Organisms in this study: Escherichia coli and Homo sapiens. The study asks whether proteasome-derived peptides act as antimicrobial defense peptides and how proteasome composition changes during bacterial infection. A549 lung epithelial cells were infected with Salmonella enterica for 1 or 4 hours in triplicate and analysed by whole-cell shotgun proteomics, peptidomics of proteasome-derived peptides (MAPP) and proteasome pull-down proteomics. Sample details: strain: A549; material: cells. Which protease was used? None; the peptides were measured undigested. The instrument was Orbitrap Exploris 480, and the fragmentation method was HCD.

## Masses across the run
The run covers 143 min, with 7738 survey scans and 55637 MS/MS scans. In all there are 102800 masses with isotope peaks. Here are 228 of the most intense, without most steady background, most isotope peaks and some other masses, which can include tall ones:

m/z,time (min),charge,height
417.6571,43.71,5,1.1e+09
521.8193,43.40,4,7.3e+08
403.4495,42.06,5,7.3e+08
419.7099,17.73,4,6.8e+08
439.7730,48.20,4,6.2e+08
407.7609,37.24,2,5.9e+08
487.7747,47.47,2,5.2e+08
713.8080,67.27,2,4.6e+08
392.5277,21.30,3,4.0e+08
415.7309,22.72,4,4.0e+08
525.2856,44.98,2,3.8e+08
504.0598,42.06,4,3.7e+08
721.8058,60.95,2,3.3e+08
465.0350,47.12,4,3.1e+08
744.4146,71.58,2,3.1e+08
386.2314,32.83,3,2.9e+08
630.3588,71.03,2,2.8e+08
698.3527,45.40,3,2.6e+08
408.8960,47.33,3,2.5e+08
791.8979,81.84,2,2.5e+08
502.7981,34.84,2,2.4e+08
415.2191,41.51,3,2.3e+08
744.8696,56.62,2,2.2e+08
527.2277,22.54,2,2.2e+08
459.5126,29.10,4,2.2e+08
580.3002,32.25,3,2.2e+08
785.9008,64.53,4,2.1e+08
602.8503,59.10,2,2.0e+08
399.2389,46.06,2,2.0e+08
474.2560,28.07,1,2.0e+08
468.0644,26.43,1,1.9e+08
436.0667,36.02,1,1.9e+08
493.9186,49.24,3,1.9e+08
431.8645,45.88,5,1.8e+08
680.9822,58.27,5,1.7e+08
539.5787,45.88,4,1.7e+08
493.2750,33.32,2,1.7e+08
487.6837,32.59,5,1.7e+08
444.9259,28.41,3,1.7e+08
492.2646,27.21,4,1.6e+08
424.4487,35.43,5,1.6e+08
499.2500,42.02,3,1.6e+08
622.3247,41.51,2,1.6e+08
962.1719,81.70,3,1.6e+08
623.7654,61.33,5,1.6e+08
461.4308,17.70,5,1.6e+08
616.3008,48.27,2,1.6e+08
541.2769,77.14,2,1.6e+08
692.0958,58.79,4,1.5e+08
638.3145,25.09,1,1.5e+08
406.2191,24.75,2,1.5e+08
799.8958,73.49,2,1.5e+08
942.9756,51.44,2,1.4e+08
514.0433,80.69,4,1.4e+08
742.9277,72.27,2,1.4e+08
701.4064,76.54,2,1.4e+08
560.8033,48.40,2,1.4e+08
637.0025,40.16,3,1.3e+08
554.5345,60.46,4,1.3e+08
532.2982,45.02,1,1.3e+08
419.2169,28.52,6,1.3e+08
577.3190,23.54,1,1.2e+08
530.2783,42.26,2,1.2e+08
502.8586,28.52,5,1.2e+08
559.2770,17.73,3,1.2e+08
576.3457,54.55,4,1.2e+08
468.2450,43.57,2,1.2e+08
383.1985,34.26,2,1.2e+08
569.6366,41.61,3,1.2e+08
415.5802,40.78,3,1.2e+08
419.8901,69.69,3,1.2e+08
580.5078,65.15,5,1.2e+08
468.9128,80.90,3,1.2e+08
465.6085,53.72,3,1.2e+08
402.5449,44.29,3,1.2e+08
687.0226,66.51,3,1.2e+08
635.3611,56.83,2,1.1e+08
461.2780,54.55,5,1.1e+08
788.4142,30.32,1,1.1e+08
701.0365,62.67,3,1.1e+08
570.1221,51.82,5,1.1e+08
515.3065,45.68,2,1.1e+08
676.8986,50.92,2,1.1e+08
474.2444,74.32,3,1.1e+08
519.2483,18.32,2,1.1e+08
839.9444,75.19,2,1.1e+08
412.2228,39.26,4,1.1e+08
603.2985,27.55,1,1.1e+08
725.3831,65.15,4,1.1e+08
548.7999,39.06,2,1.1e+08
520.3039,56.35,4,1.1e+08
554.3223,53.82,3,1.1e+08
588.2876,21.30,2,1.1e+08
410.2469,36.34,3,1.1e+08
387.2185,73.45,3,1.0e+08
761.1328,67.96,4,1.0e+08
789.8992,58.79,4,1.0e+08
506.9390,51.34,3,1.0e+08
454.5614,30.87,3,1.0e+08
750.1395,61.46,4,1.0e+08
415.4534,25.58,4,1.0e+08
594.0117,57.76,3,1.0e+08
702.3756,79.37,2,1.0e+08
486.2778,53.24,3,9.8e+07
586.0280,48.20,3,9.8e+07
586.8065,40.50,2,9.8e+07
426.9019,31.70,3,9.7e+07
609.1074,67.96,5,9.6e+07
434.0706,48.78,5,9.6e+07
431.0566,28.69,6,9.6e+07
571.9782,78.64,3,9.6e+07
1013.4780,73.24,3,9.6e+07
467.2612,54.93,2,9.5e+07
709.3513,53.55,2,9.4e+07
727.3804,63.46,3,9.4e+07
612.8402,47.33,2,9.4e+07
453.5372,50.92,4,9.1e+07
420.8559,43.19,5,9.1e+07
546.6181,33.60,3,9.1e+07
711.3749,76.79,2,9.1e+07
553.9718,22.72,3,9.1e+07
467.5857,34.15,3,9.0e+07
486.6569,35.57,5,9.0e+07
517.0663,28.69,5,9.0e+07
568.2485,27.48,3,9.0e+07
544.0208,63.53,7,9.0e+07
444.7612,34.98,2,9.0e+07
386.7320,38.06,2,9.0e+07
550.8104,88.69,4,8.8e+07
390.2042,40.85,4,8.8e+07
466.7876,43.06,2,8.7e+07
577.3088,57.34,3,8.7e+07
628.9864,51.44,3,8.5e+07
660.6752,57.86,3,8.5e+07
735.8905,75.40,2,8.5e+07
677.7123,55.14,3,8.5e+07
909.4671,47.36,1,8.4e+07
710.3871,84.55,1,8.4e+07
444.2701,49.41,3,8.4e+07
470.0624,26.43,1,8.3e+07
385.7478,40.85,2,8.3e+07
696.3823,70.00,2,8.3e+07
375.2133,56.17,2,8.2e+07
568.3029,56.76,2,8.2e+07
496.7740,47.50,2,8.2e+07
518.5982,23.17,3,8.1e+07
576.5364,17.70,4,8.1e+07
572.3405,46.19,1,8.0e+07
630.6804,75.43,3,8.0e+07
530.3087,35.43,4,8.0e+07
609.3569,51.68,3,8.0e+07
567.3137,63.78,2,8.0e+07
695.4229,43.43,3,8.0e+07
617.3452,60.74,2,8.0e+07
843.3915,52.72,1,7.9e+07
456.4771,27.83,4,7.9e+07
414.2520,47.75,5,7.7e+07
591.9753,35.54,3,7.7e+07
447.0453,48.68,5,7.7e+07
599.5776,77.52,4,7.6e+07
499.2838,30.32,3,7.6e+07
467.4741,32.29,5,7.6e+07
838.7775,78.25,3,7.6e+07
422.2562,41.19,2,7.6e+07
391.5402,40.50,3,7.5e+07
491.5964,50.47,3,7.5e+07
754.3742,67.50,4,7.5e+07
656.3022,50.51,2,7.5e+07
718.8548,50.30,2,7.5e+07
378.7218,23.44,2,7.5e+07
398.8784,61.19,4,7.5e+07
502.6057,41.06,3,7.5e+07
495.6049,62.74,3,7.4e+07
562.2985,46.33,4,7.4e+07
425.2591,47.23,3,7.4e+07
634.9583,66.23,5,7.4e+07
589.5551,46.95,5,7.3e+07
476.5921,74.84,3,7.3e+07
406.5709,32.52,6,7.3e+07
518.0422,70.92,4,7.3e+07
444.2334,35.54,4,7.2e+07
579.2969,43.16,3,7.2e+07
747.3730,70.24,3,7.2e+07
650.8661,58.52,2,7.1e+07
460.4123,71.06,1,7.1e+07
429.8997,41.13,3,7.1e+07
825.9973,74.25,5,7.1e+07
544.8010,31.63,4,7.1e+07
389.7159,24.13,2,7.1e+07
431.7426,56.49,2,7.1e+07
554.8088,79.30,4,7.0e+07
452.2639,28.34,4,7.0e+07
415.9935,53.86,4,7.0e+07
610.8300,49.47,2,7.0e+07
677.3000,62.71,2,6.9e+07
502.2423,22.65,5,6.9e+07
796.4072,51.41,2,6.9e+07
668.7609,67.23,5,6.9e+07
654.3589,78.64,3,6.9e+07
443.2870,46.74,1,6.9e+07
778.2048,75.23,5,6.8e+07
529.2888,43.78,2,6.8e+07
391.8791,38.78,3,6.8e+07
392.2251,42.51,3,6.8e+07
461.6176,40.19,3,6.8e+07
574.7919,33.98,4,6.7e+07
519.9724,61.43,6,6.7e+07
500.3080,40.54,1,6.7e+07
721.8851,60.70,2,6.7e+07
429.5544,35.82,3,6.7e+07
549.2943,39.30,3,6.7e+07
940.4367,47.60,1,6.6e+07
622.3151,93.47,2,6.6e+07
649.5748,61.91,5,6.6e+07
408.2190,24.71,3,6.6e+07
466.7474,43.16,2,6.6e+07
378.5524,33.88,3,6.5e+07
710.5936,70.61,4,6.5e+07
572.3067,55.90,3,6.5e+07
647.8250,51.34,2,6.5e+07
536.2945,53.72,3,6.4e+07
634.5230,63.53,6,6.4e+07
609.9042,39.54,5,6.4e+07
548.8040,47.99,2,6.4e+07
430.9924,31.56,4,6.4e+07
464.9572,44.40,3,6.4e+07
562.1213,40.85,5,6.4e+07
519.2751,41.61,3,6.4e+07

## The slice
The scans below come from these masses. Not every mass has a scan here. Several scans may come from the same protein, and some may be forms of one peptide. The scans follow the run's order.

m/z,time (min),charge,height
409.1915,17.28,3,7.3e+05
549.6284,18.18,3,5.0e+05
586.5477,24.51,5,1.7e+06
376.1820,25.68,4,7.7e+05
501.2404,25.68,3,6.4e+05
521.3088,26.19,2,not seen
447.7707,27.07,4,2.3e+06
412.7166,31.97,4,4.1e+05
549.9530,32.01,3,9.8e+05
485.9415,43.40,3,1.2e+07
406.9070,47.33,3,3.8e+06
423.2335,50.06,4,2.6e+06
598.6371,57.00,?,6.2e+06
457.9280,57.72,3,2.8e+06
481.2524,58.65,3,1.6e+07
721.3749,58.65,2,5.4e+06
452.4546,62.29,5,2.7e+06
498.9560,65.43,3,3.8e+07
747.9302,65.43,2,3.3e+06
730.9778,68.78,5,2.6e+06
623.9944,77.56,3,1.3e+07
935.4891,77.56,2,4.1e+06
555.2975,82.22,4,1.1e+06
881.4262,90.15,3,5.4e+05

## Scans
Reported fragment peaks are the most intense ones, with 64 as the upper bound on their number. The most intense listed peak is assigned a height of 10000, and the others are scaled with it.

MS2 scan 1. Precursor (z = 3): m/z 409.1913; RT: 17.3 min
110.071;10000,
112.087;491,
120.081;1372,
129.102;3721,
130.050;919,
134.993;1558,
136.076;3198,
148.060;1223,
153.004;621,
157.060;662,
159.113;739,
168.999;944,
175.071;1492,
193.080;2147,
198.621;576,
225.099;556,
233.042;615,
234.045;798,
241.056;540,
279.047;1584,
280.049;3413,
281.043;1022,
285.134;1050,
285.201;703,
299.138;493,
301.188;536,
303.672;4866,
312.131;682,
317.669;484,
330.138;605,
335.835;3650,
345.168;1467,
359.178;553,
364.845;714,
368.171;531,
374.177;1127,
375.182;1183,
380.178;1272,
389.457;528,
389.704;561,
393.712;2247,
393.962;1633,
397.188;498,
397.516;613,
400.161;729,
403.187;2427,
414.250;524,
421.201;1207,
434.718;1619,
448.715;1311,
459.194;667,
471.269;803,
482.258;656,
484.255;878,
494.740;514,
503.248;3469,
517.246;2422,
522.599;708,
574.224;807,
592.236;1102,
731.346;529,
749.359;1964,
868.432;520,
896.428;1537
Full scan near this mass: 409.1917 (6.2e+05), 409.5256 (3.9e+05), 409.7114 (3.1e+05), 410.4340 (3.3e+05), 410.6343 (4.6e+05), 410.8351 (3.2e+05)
Proposed peptide: RKEGYDFHSS (0.99)
From: Alpha-centractin (ACTR1A, P61163)
Assigned peaks: 110.071 [imm H], 112.087 [imm R-NH3], 120.081 [imm F], 136.076 [imm Y], 175.071 [y2-H2O], 193.080 [y2], 198.621 [b3-H2O^2+], 225.099 [int HS], 285.134 [int FH], 285.201 [b2], 312.131 [y3-H2O], 317.669 [b5^2+], 330.138 [y3], 375.182 [b6^2+], 400.161 [int DFH], 403.187 [parent-H2O^3+], 414.250 [b3], 448.715 [b7^2+], 459.194 [y4-H2O], 471.269 [b4], 517.246 [b8^2+], 574.224 [y5-H2O], 592.236 [y5], 731.346 [b6-H2O], 749.359 [b6], 868.432 [a7], 896.428 [b7]

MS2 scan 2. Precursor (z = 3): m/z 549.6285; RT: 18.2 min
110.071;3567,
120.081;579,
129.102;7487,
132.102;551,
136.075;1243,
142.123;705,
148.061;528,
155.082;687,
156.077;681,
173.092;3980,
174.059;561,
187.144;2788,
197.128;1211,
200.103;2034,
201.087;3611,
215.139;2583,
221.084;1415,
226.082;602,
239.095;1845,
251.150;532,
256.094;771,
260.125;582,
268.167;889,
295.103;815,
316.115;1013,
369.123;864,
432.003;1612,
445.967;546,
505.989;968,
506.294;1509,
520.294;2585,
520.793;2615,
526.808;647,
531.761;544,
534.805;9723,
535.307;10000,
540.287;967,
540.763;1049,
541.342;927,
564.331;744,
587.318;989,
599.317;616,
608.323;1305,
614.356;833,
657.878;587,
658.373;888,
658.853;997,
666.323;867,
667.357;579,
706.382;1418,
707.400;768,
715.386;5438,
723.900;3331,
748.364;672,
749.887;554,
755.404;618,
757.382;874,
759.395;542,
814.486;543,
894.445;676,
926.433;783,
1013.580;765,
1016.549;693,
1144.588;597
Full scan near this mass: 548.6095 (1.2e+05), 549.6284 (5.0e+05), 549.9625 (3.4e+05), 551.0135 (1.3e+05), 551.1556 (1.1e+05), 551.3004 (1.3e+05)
Proposed peptide: no peptide assigned

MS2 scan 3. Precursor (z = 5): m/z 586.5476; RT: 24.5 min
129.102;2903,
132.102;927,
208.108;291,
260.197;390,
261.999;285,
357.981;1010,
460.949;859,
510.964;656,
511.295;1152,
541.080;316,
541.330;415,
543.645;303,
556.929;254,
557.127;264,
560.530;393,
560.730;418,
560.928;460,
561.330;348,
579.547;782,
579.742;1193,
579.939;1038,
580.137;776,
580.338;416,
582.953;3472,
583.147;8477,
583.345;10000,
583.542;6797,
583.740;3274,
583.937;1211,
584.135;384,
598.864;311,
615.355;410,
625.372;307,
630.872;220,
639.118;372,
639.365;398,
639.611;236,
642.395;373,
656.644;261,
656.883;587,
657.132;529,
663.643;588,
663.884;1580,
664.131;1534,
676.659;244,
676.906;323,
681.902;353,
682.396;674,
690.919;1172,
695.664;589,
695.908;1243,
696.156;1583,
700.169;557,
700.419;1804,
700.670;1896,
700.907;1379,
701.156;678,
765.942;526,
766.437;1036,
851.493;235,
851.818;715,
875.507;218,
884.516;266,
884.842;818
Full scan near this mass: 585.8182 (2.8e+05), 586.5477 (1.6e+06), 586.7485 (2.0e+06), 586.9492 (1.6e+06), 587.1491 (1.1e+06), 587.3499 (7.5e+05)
Proposed peptide: no reliable match

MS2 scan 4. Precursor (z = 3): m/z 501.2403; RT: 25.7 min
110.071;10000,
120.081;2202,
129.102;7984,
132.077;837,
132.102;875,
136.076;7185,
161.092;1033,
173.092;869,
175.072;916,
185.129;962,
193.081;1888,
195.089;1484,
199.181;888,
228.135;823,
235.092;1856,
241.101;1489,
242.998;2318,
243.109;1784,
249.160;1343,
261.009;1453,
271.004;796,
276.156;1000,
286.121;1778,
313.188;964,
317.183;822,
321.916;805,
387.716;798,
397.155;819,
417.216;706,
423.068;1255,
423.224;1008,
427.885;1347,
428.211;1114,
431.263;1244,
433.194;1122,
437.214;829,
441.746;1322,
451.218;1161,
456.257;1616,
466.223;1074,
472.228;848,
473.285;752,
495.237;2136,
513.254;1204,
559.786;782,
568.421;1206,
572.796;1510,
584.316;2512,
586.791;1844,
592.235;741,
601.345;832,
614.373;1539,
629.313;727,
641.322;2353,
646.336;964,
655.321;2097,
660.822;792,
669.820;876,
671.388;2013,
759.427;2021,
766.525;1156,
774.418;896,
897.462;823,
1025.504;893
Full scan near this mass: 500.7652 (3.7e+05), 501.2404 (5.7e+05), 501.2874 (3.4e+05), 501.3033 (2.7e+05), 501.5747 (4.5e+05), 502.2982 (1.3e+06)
Compared with scan 1, this peptide measures about 276.15 Da heavier. The peaks in common include that scan's y2 and y5. Shifted by that mass, divided by the ion's charge: scan 1's b6 to 1025.504 (b8 here), b6^2+ to 513.254 (b8^2+ here), b7^2+ to 586.791 (b9^2+ here), b8^2+ to 655.321 (b10^2+ here).
Proposed peptide: YLRKEGYDFHSS (0.90)
From: Alpha-centractin (ACTR1A, P61163)
Assigned peaks: 110.071 [imm H], 120.081 [imm F], 136.076 [imm Y], 175.072 [y2-H2O], 193.081 [y2], 249.160 [a2], 495.237 [parent-H2O^3+], 513.254 [b8^2+], 586.791 [b9^2+], 592.235 [y5], 655.321 [b10^2+], 660.822 [y11-H2O^2+], 669.820 [y11^2+], 1025.504 [b8]

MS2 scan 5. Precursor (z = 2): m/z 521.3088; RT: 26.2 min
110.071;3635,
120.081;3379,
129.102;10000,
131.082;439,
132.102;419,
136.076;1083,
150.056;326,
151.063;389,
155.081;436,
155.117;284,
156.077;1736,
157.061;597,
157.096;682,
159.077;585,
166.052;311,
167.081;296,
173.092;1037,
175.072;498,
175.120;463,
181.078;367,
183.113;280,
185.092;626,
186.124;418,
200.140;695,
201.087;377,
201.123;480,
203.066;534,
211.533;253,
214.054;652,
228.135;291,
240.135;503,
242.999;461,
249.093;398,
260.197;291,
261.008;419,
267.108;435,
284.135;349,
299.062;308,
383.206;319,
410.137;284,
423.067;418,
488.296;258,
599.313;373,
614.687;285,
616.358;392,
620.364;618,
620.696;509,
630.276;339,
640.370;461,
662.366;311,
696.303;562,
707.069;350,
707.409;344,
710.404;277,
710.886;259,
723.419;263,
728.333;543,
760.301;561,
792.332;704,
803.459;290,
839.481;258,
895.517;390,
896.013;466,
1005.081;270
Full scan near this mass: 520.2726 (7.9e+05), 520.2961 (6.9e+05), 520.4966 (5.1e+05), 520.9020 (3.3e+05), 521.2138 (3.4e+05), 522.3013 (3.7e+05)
Proposed peptide: no peptide assigned

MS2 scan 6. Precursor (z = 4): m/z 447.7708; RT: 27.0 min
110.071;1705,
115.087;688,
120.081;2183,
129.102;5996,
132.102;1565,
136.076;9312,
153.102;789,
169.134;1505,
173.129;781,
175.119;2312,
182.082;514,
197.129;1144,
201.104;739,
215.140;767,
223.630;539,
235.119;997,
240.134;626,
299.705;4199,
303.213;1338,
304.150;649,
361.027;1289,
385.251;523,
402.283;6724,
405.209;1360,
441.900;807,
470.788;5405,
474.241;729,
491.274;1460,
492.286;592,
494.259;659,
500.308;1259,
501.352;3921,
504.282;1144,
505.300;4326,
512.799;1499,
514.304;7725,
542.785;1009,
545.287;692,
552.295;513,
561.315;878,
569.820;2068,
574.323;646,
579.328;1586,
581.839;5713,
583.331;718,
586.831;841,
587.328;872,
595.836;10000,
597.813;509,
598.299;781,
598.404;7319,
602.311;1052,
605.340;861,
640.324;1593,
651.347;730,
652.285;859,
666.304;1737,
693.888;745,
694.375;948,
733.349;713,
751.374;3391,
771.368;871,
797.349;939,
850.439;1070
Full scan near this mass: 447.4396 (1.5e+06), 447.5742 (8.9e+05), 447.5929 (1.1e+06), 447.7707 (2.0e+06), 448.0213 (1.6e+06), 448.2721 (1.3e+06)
Proposed peptide: GRKRLITDSYPVVKR (0.99)
From: DNA polymerase delta subunit 4 (POLD4, Q9HCU8)
Assigned peaks: 136.076 [imm Y], 169.134 [int PV-CO], 175.119 [y1], 197.129 [int PV], 215.140 [int IT], 299.705 [y5^2+], 303.213 [y2], 385.251 [y3-NH3], 402.283 [y3], 470.788 [b8^2+], 501.352 [y4], 505.300 [b9-H2O^2+], 514.304 [b9^2+], 586.831 [b10-H2O^2+], 587.328 [b10-NH3^2+], 595.836 [b10^2+], 598.404 [y5]

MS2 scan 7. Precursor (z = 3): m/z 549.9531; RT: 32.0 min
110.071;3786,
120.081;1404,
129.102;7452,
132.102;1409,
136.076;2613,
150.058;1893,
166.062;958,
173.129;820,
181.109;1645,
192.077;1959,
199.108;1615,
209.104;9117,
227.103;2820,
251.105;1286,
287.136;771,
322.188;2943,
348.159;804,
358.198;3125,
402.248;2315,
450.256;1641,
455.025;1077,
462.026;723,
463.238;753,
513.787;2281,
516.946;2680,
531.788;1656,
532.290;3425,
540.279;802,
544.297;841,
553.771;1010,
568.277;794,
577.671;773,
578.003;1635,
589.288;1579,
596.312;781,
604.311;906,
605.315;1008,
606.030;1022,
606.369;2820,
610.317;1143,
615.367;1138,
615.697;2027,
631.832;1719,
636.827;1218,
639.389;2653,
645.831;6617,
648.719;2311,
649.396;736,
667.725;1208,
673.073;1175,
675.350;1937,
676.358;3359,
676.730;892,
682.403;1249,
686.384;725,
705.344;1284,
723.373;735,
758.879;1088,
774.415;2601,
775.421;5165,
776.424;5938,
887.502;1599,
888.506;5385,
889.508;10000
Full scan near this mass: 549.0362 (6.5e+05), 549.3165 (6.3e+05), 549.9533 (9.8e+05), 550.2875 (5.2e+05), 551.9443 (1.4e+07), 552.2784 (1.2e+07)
Proposed peptide: REGPAGHSKGELAPEL (0.90)
From: DNA polymerase delta subunit 4 (POLD4, Q9HCU8)
Assigned peaks: 110.071 [imm H], 132.102 [y1], 358.198 [y3], 531.788 [y10-H2O^2+], 553.771 [b11^2+], 610.317 [b12^2+], 636.827 [b13-H2O^2+], 645.831 [b13^2+], 705.344 [b7], 758.879 [b15^2+]

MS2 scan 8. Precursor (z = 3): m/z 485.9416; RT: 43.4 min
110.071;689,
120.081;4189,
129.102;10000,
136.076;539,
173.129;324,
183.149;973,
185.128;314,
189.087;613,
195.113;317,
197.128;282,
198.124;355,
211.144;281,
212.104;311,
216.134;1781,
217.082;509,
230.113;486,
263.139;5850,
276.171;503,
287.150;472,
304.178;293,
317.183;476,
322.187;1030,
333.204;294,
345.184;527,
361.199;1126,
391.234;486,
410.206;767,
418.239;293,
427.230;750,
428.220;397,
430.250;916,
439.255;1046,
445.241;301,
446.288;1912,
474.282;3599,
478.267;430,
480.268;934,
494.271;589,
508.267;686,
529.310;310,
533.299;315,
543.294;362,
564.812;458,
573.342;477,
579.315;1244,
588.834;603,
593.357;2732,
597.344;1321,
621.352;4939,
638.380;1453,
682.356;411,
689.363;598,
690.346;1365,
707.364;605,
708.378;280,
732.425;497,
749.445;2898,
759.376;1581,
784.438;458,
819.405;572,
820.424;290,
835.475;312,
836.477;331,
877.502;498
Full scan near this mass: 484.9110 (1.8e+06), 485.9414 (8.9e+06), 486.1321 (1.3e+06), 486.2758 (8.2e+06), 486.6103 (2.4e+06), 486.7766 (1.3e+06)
Proposed peptide: RGFIFKQTSKPF (0.99)
From: ERI1 exoribonuclease 3 (ERI3, O43414)
Assigned peaks: 120.081 [imm F], 189.087 [int TS], 198.124 [int SK-H2O], 212.104 [int QT-H2O], 216.134 [int SK], 230.113 [int QT], 263.139 [y2], 276.171 [int FK], 317.183 [int TSK], 333.204 [a3], 345.184 [y6-H2O^2+], 361.199 [b3], 391.234 [y3], 418.239 [y7^2+], 430.250 [b7-H2O^2+], 439.255 [b7^2+], 445.241 [int KQTS], 446.288 [a4], 474.282 [b4], 478.267 [y4], 480.268 [parent-NH3^3+], 533.299 [b9^2+], 579.315 [y5], 588.834 [b10-NH3^2+], 593.357 [a5], 597.344 [b10^2+], 621.352 [b5], 689.363 [y6-H2O], 690.346 [y6-NH3], 707.364 [y6], 732.425 [b6-NH3], 749.445 [b6], 835.475 [y7], 836.477 [y7 isotope], 877.502 [b7]

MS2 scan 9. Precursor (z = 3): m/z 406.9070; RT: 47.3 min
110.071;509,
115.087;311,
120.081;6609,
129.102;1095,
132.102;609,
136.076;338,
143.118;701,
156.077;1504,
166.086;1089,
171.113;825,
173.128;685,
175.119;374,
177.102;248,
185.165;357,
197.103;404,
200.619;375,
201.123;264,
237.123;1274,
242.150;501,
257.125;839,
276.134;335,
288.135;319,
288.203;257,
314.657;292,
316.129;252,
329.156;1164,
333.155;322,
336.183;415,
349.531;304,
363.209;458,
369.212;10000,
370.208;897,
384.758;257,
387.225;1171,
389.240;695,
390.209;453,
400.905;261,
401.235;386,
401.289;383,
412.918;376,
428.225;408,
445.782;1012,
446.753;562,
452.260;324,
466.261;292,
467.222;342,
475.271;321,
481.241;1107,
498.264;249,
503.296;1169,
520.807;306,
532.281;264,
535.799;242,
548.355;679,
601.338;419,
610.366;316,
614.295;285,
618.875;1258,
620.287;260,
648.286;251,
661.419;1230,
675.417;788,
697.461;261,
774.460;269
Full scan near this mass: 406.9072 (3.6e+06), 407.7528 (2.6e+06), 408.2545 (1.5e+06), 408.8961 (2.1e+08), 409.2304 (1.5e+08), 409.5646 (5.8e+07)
Proposed peptide: GRDVSRFLRL (0.99)
From: Alpha-centractin (ACTR1A, P61163)
Assigned peaks: 120.081 [imm F], 132.102 [y1], 156.077 [b3-H2O^2+], 197.103 [b2-NH3], 288.203 [y2], 329.156 [b3], 336.183 [b6^2+], 400.905 [parent-H2O^3+], 401.235 [parent-NH3^3+], 401.289 [y3], 428.225 [b4], 445.782 [y7^2+], 466.261 [b8^2+], 503.296 [y8^2+], 535.799 [b9-NH3^2+], 548.355 [y4], 774.460 [y6-NH3]

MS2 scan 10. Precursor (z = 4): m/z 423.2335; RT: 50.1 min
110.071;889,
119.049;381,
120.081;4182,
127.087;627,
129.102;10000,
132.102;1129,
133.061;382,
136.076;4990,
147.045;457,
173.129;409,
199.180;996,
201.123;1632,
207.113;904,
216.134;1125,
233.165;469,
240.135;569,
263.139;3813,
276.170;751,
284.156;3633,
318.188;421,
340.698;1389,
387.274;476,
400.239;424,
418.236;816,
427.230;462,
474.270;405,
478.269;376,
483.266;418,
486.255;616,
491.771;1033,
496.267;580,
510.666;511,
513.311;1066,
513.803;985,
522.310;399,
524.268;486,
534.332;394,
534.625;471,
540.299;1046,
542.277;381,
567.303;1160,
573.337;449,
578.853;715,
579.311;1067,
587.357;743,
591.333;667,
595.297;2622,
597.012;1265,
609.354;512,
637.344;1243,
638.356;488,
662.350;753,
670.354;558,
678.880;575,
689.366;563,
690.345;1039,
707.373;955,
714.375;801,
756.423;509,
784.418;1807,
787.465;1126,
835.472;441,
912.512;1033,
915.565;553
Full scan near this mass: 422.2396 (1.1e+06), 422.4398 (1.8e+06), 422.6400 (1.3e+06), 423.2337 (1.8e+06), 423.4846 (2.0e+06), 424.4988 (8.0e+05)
Against scan 8, this peptide measures about 234.10 Da heavier. Recurring here: that scan's y2, y4, y5, y6, y7 and y7^2+. Moved by the same mass: that scan's b3 to 595.297 (b5 here).
Proposed peptide: AYRGFIFKQTSKPF (0.99)
From: ERI1 exoribonuclease 3 (ERI3, O43414)
Assigned peaks: 120.081 [imm F], 136.076 [imm Y], 207.113 [a2], 263.139 [y2], 418.236 [y7^2+], 478.269 [y4], 483.266 [b8-H2O^2+], 491.771 [y8^2+], 540.299 [y13^3+], 567.303 [a5], 579.311 [y5], 595.297 [b5], 689.366 [y6-H2O], 690.345 [y6-NH3], 707.373 [y6], 835.472 [y7]

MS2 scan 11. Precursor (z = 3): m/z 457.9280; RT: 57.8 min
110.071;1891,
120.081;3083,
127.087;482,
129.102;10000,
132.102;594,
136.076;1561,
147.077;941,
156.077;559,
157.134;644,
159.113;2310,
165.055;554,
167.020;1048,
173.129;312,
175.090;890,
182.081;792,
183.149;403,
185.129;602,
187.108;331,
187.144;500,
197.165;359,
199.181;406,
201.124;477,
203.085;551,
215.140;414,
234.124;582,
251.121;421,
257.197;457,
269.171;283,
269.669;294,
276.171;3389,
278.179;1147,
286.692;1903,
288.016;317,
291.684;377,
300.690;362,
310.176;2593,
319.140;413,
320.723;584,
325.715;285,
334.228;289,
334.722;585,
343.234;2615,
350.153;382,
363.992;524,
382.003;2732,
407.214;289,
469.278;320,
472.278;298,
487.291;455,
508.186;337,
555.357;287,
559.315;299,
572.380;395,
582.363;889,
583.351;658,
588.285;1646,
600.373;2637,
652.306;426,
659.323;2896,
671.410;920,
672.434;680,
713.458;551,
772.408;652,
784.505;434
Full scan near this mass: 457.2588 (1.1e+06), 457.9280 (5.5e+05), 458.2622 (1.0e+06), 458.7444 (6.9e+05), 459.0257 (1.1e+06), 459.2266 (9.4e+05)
Proposed peptide: KKETLLAMFKY (0.99)
From: Threonine--tRNA ligase 1, cytoplasmic (TARS1, P26639)
Assigned peaks: 120.081 [imm F], 129.102 [b2^2+], 136.076 [imm Y], 147.077 [y2-NH3^2+], 157.134 [int LA-CO], 175.090 [int AM-CO], 182.081 [y1], 185.129 [int LA], 187.144 [int TL-CO], 203.085 [int AM], 215.140 [int TL], 257.197 [b2], 276.171 [int FK], 291.684 [b5-H2O^2+], 300.690 [b5^2+], 310.176 [y2], 350.153 [int AMF], 407.214 [int MFK], 469.278 [b4-H2O], 472.278 [int KETL], 487.291 [b4], 572.380 [a5], 582.363 [b5-H2O], 583.351 [b5-NH3], 588.285 [y4], 600.373 [b5], 659.323 [y5], 713.458 [b6], 772.408 [y6]

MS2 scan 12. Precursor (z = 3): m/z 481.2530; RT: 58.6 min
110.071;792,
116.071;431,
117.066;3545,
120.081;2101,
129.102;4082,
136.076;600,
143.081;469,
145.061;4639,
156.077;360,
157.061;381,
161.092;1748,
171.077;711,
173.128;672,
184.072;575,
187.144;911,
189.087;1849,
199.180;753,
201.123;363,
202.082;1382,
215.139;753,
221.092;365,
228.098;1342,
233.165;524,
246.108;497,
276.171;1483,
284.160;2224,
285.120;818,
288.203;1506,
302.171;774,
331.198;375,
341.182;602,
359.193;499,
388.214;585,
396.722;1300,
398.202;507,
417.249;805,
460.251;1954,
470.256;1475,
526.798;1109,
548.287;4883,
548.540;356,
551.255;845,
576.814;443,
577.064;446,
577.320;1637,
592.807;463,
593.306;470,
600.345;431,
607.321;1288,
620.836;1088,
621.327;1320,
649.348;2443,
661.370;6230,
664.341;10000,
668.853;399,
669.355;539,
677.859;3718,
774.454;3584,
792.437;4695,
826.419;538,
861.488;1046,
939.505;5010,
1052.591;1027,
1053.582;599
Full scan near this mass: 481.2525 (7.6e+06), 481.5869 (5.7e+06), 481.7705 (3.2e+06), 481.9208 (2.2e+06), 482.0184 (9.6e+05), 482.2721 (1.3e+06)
Proposed peptide: SGGSTLFKGFGDRL (0.99)
From: Alpha-centractin (ACTR1A, P61163) (or a close relative)
Assigned peaks: 117.066 [a2], 120.081 [imm F], 145.061 [b2], 161.092 [int ST-CO], 171.077 [int ST-H2O], 184.072 [b3-H2O], 187.144 [int TL-CO], 189.087 [int ST], 202.082 [b3], 215.139 [int TL], 228.098 [int GST-H2O], 246.108 [int GST], 276.171 [int FK], 284.160 [int STL-H2O], 288.203 [y2], 302.171 [int STL], 359.193 [int GSTL], 396.722 [y7^2+], 460.251 [y4], 470.256 [y8^2+], 526.798 [y9^2+], 577.320 [y10^2+], 607.321 [y5], 620.836 [y11^2+], 649.348 [y12^2+], 664.341 [y6], 668.853 [y13-H2O^2+], 669.355 [y13-H2O^2+ isotope], 677.859 [y13^2+], 792.437 [y7], 939.505 [y8], 1052.591 [y9]

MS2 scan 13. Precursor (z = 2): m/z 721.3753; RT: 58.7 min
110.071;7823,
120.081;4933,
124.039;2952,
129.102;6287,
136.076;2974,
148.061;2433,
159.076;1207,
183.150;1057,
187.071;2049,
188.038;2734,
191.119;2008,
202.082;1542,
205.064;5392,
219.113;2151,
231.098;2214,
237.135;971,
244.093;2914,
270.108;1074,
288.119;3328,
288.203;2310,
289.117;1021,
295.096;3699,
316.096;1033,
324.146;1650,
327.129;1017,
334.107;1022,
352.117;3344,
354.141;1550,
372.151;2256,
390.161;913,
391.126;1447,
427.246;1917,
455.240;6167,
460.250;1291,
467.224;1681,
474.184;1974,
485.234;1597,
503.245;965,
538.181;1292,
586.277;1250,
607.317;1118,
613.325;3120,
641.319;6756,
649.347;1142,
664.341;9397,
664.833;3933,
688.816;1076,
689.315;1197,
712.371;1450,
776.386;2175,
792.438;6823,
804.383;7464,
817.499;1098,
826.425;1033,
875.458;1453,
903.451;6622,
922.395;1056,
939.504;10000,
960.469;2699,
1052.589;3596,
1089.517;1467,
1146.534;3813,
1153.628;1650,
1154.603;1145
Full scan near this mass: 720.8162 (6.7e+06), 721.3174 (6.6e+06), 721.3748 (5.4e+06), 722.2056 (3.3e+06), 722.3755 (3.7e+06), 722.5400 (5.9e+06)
Same neutral mass as scan 12, at another charge and at about the same time. The peaks in common include that scan's y2, y4, y5, y6, y7, y8, y9 and y12^2+.
Proposed peptide: SGGSTLFKGFGDRL (0.99)
From: Alpha-centractin (ACTR1A, P61163) (or a close relative)
Assigned peaks: 120.081 [imm F], 202.082 [b3], 288.203 [y2], 289.117 [b4], 372.151 [b5-H2O], 390.161 [b5], 460.250 [y4], 485.234 [b6-H2O], 503.245 [b6], 607.317 [y5], 649.347 [y12^2+], 664.341 [y6], 712.371 [parent-H2O^2+], 792.438 [y7], 939.504 [y8], 1052.589 [y9], 1153.628 [y10]

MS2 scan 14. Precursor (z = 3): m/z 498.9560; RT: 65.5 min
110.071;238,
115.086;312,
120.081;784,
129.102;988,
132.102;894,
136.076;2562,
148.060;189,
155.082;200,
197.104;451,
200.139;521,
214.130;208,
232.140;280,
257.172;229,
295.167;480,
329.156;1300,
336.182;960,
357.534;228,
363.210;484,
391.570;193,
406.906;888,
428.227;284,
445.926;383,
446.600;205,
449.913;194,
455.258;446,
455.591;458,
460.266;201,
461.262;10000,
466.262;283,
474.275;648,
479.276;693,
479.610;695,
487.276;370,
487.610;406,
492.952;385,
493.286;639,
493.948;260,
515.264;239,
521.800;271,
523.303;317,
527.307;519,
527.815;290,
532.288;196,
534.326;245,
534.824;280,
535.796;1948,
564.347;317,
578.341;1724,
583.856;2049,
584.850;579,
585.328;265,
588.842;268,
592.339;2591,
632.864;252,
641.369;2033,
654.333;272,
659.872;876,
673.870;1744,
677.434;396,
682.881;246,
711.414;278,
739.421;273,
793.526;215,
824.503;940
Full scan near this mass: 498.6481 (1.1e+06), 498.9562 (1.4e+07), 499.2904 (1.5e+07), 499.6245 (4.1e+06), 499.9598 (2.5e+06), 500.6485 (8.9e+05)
Relative to scan 9, this peptide measures about 276.15 Da heavier. Recurring here: that scan's b3, b4, b6^2+, b8^2+ and y1. Moved by the same mass, divided by the ion's charge: that scan's y2 to 564.347 (y4 here), y3 to 677.434 (y5 here), y4 to 824.503 (y6 here), y7^2+ to 583.856 (y9^2+ here), y8^2+ to 641.369 (y10^2+ here).
Proposed peptide: GRDVSRFLRLYL (0.99)
From: Alpha-centractin (ACTR1A, P61163)
Assigned peaks: 120.081 [imm F], 132.102 [y1], 136.076 [imm Y], 197.104 [b2-NH3], 214.130 [b2], 295.167 [y2], 329.156 [b3], 336.182 [b6^2+], 428.227 [b4], 466.262 [b8^2+], 492.952 [parent-H2O^3+], 493.286 [parent-NH3^3+], 515.264 [b5], 534.326 [y8^2+], 534.824 [y8^2+ isotope], 535.796 [b9-NH3^2+], 564.347 [y4], 583.856 [y9^2+], 592.339 [b10-NH3^2+], 632.864 [y10-NH3^2+], 641.369 [y10^2+], 654.333 [b6-NH3], 673.870 [b11-NH3^2+], 677.434 [y5], 824.503 [y6]

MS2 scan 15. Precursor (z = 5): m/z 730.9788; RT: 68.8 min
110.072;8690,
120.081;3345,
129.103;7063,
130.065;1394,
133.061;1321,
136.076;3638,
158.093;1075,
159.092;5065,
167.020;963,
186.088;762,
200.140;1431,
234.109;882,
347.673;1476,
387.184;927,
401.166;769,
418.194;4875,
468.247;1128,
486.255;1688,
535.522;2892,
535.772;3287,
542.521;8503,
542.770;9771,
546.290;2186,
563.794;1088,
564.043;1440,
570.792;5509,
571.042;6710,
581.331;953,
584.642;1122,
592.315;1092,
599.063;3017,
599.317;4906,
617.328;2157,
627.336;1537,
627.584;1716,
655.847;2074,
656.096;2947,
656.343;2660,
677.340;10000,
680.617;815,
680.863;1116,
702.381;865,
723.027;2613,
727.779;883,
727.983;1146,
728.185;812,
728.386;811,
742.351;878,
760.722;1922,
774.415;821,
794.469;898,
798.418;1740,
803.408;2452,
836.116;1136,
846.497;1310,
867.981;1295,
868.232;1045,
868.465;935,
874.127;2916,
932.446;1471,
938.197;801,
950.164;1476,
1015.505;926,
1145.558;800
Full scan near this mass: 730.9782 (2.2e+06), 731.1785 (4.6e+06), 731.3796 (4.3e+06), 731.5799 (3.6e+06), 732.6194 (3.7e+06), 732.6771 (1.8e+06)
Proposed peptide: no reliable match

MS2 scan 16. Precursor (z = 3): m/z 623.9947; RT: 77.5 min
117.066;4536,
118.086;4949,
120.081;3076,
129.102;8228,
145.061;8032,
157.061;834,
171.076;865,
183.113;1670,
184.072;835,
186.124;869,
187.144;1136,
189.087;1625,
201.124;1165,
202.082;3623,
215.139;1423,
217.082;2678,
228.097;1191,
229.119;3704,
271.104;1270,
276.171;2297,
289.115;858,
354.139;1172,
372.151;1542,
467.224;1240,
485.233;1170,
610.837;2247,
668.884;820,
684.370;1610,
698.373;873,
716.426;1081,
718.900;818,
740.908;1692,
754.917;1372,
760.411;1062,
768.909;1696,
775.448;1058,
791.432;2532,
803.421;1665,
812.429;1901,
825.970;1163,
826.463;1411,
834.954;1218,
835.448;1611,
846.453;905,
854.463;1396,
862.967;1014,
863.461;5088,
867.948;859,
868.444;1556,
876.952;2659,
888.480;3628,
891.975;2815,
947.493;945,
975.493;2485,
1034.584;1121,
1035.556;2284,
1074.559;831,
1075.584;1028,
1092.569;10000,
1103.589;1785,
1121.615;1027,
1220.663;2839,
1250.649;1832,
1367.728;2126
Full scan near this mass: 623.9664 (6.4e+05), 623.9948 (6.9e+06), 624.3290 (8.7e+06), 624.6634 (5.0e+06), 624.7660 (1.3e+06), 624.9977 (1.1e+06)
Against scan 12, this peptide measures about 428.23 Da heavier. Recurring here: scan 12's b2 and b3. Shifted by that mass: that scan's y2 to 716.426 (y6 here), y4 to 888.480 (y8 here), y5 to 1035.556 (y9 here), y6 to 1092.569 (y10 here), y7 to 1220.663 (y11 here).
Proposed peptide: SGGSTLFKGFGDRLLSEV (0.99)
From: Alpha-centractin (ACTR1A, P61163) (or a close relative)
Assigned peaks: 117.066 [a2], 118.086 [y1], 120.081 [imm F], 145.061 [b2], 171.076 [int ST-H2O], 183.113 [int LS-H2O], 184.072 [b3-H2O], 186.124 [int KG], 187.144 [int TL-CO], 189.087 [int ST], 201.124 [int LS], 202.082 [b3], 215.139 [int TL], 217.082 [int SE], 229.119 [y2-H2O], 271.104 [b4-H2O], 276.171 [int FK], 289.115 [b4], 372.151 [b5-H2O], 485.233 [b6-H2O], 610.837 [y11^2+], 684.370 [y12^2+], 716.426 [y6], 740.908 [y13^2+], 768.909 [b15^2+], 791.432 [y14^2+], 803.421 [b16-H2O^2+], 812.429 [b16^2+], 834.954 [y15^2+], 835.448 [y15^2+ isotope], 854.463 [y16-H2O^2+], 863.461 [y16^2+], 867.948 [b17-H2O^2+], 868.444 [b17-NH3^2+], 876.952 [b17^2+], 888.480 [y8], 891.975 [y17^2+], 1035.556 [y9], 1074.559 [y10-H2O], 1092.569 [y10], 1220.663 [y11], 1367.728 [y12]

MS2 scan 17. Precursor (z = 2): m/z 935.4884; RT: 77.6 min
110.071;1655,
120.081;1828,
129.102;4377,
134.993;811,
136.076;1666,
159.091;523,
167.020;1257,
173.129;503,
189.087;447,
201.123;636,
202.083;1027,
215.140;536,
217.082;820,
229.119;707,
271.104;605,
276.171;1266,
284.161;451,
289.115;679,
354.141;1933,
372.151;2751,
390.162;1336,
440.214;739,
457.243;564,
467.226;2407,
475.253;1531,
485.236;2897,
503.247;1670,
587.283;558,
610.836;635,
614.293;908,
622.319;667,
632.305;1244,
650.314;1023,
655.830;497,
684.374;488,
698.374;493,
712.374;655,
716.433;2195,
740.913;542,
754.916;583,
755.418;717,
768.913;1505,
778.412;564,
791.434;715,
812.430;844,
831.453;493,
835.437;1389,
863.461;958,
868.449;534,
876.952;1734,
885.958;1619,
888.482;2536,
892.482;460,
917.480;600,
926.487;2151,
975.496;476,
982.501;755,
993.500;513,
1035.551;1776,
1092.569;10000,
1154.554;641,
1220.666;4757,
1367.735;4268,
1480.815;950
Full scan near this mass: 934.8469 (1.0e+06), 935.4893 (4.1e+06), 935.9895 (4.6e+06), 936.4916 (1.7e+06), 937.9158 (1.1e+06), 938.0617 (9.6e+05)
The same neutral mass as scan 16, at another charge and at about the same time. Shared peaks include that scan's y10, y11, y11^2+, y12, y12^2+, y13^2+, y14^2+ and y16^2+.
Proposed peptide: SGGSTLFKGFGDRLLSEV (0.99)
From: Alpha-centractin (ACTR1A, P61163) (or a close relative)
Assigned peaks: 120.081 [imm F], 173.129 [int LS-CO], 189.087 [int ST], 201.123 [int LS], 202.083 [b3], 215.140 [int TL], 217.082 [int SE], 229.119 [y2-H2O], 271.104 [b4-H2O], 276.171 [int FK], 289.115 [b4], 372.151 [b5-H2O], 390.162 [b5], 475.253 [a6], 485.236 [b6-H2O], 503.247 [b6], 610.836 [y11^2+], 622.319 [a7], 632.305 [b7-H2O], 650.314 [b7], 655.830 [b13^2+], 684.374 [y12^2+], 712.374 [b14^2+], 716.433 [y6], 740.913 [y13^2+], 768.913 [b15^2+], 778.412 [b8], 791.434 [y14^2+], 812.430 [b16^2+], 831.453 [y7], 835.437 [b9], 863.461 [y16^2+], 876.952 [b17^2+], 888.482 [y8], 926.487 [parent-H2O^2+], 982.501 [b10], 1035.551 [y9], 1092.569 [y10], 1154.554 [b12], 1220.666 [y11], 1367.735 [y12], 1480.815 [y13]

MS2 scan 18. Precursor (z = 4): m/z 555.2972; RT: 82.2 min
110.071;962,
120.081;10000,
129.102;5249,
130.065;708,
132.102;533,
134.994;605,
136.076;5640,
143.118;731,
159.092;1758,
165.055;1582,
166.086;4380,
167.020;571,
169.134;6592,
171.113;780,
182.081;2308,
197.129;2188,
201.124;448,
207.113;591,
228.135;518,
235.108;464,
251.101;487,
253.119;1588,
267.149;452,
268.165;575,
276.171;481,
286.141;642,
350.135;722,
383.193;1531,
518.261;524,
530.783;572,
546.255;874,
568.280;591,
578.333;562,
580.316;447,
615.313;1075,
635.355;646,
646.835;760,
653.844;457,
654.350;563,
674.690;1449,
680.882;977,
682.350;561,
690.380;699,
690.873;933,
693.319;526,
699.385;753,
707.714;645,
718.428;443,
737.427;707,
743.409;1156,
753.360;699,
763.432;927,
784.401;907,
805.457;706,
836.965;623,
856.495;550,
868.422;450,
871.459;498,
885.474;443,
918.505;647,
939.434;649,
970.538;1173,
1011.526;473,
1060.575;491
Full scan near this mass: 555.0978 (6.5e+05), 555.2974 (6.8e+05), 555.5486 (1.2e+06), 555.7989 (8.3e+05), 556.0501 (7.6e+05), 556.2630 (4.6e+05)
Proposed peptide: PVADYFKQWINLKKAYSF (0.99)
From: ERI1 exoribonuclease 3 (ERI3, O43414)
Assigned peaks: 120.081 [imm F], 136.076 [imm Y], 143.118 [int VA-CO], 159.092 [imm W], 166.086 [y1], 169.134 [a2], 171.113 [int VA], 197.129 [b2], 228.135 [int IN], 235.108 [y2-H2O], 251.101 [int YS], 253.119 [y2], 268.165 [b3], 276.171 [int FK], 286.141 [int VAD], 350.135 [int ADY], 383.193 [b4], 518.261 [a5], 546.255 [b5], 568.280 [b9^2+], 615.313 [y5], 635.355 [y10^2+], 674.690 [y16^3+], 690.380 [y11-H2O^2+], 690.873 [y11-NH3^2+], 693.319 [b6], 699.385 [y11^2+], 707.714 [y17^3+], 743.409 [y6], 763.432 [y12^2+], 836.965 [y13^2+], 856.495 [y7], 918.505 [y14^2+], 970.538 [y8], 1011.526 [y16^2+]

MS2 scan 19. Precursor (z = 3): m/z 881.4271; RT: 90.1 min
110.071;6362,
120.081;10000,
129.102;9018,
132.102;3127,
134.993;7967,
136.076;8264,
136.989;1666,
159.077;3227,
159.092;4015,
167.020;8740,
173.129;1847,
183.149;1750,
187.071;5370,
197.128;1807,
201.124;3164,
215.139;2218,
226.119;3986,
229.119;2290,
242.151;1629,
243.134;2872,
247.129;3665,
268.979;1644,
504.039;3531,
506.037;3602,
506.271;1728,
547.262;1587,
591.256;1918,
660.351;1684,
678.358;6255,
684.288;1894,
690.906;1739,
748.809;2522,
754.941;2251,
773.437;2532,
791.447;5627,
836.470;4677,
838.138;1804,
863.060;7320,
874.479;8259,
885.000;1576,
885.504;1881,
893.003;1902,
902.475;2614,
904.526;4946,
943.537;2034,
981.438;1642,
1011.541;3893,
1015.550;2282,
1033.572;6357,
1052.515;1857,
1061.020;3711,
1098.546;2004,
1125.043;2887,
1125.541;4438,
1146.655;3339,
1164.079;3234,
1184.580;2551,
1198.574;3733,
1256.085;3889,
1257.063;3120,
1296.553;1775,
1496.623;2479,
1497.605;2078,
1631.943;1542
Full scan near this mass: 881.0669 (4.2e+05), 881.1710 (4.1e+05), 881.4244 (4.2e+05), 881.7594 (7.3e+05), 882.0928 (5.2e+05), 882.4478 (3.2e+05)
Proposed peptide: GEEPQPRDEEEAELELLRQFDL (0.99)
From: DNA polymerase delta subunit 4 (POLD4, Q9HCU8)
Assigned peaks: 120.081 [imm F], 132.102 [y1], 159.077 [a2], 187.071 [b2], 229.119 [y2-H2O], 247.129 [y2], 547.262 [int RQFD], 660.351 [y5-H2O], 678.358 [y5], 684.288 [b12^2+], 748.809 [b13^2+], 773.437 [y6-H2O], 791.447 [y6], 904.526 [y7], 1015.550 [y8-H2O], 1033.572 [y8], 1061.020 [b18^2+], 1125.043 [b19^2+], 1125.541 [b19^2+ isotope], 1146.655 [y9], 1164.079 [y19^2+], 1198.574 [b20^2+], 1256.085 [b21^2+], 1296.553 [b11], 1496.623 [b13]

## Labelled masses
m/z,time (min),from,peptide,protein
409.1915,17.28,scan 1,RKEGYDFHSS,ACTR1A
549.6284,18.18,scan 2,unlabelled,-
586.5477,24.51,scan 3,unlabelled,-
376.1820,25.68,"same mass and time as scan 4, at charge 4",YLRKEGYDFHSS,ACTR1A
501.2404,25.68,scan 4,YLRKEGYDFHSS,ACTR1A
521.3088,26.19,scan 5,unlabelled,-
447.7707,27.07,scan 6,GRKRLITDSYPVVKR,POLD4
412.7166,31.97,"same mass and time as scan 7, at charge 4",REGPAGHSKGELAPEL,POLD4
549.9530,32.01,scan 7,REGPAGHSKGELAPEL,POLD4
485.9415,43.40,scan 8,RGFIFKQTSKPF,ERI3
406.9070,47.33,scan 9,GRDVSRFLRL,ACTR1A
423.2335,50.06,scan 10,AYRGFIFKQTSKPF,ERI3
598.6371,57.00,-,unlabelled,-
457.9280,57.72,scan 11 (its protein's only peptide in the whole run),KKETLLAMFKY,TARS1 (rests on one peptide)
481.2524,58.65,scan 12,SGGSTLFKGFGDRL,ACTR1A (or a close relative)
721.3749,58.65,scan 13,SGGSTLFKGFGDRL,ACTR1A (or a close relative)
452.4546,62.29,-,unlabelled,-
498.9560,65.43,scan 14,GRDVSRFLRLYL,ACTR1A
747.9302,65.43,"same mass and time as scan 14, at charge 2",GRDVSRFLRLYL,ACTR1A
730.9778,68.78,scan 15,unlabelled,-
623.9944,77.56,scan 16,SGGSTLFKGFGDRLLSEV,ACTR1A (or a close relative)
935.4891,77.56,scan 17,SGGSTLFKGFGDRLLSEV,ACTR1A (or a close relative)
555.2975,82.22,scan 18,PVADYFKQWINLKKAYSF,ERI3
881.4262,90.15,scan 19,GEEPQPRDEEEAELELLRQFDL,POLD4

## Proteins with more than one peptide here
- Scans 1, 4, 9, 12, 13, 14, 16 and 17: 6 peptides of Alpha-centractin (ACTR1A, P61163). These scans cover residues 187-208 and 301-318 of its 376 residues. 2 of the peptides could also come from a close relative.
- Scans 6, 7 and 19: 3 peptides of DNA polymerase delta subunit 4 (POLD4, Q9HCU8). These scans cover residues 2-54 of its 107 residues.
- Scans 8, 10 and 18: 3 peptides of ERI1 exoribonuclease 3 (ERI3, O43414). These scans cover residues 264-281 and 324-337 of its 337 residues.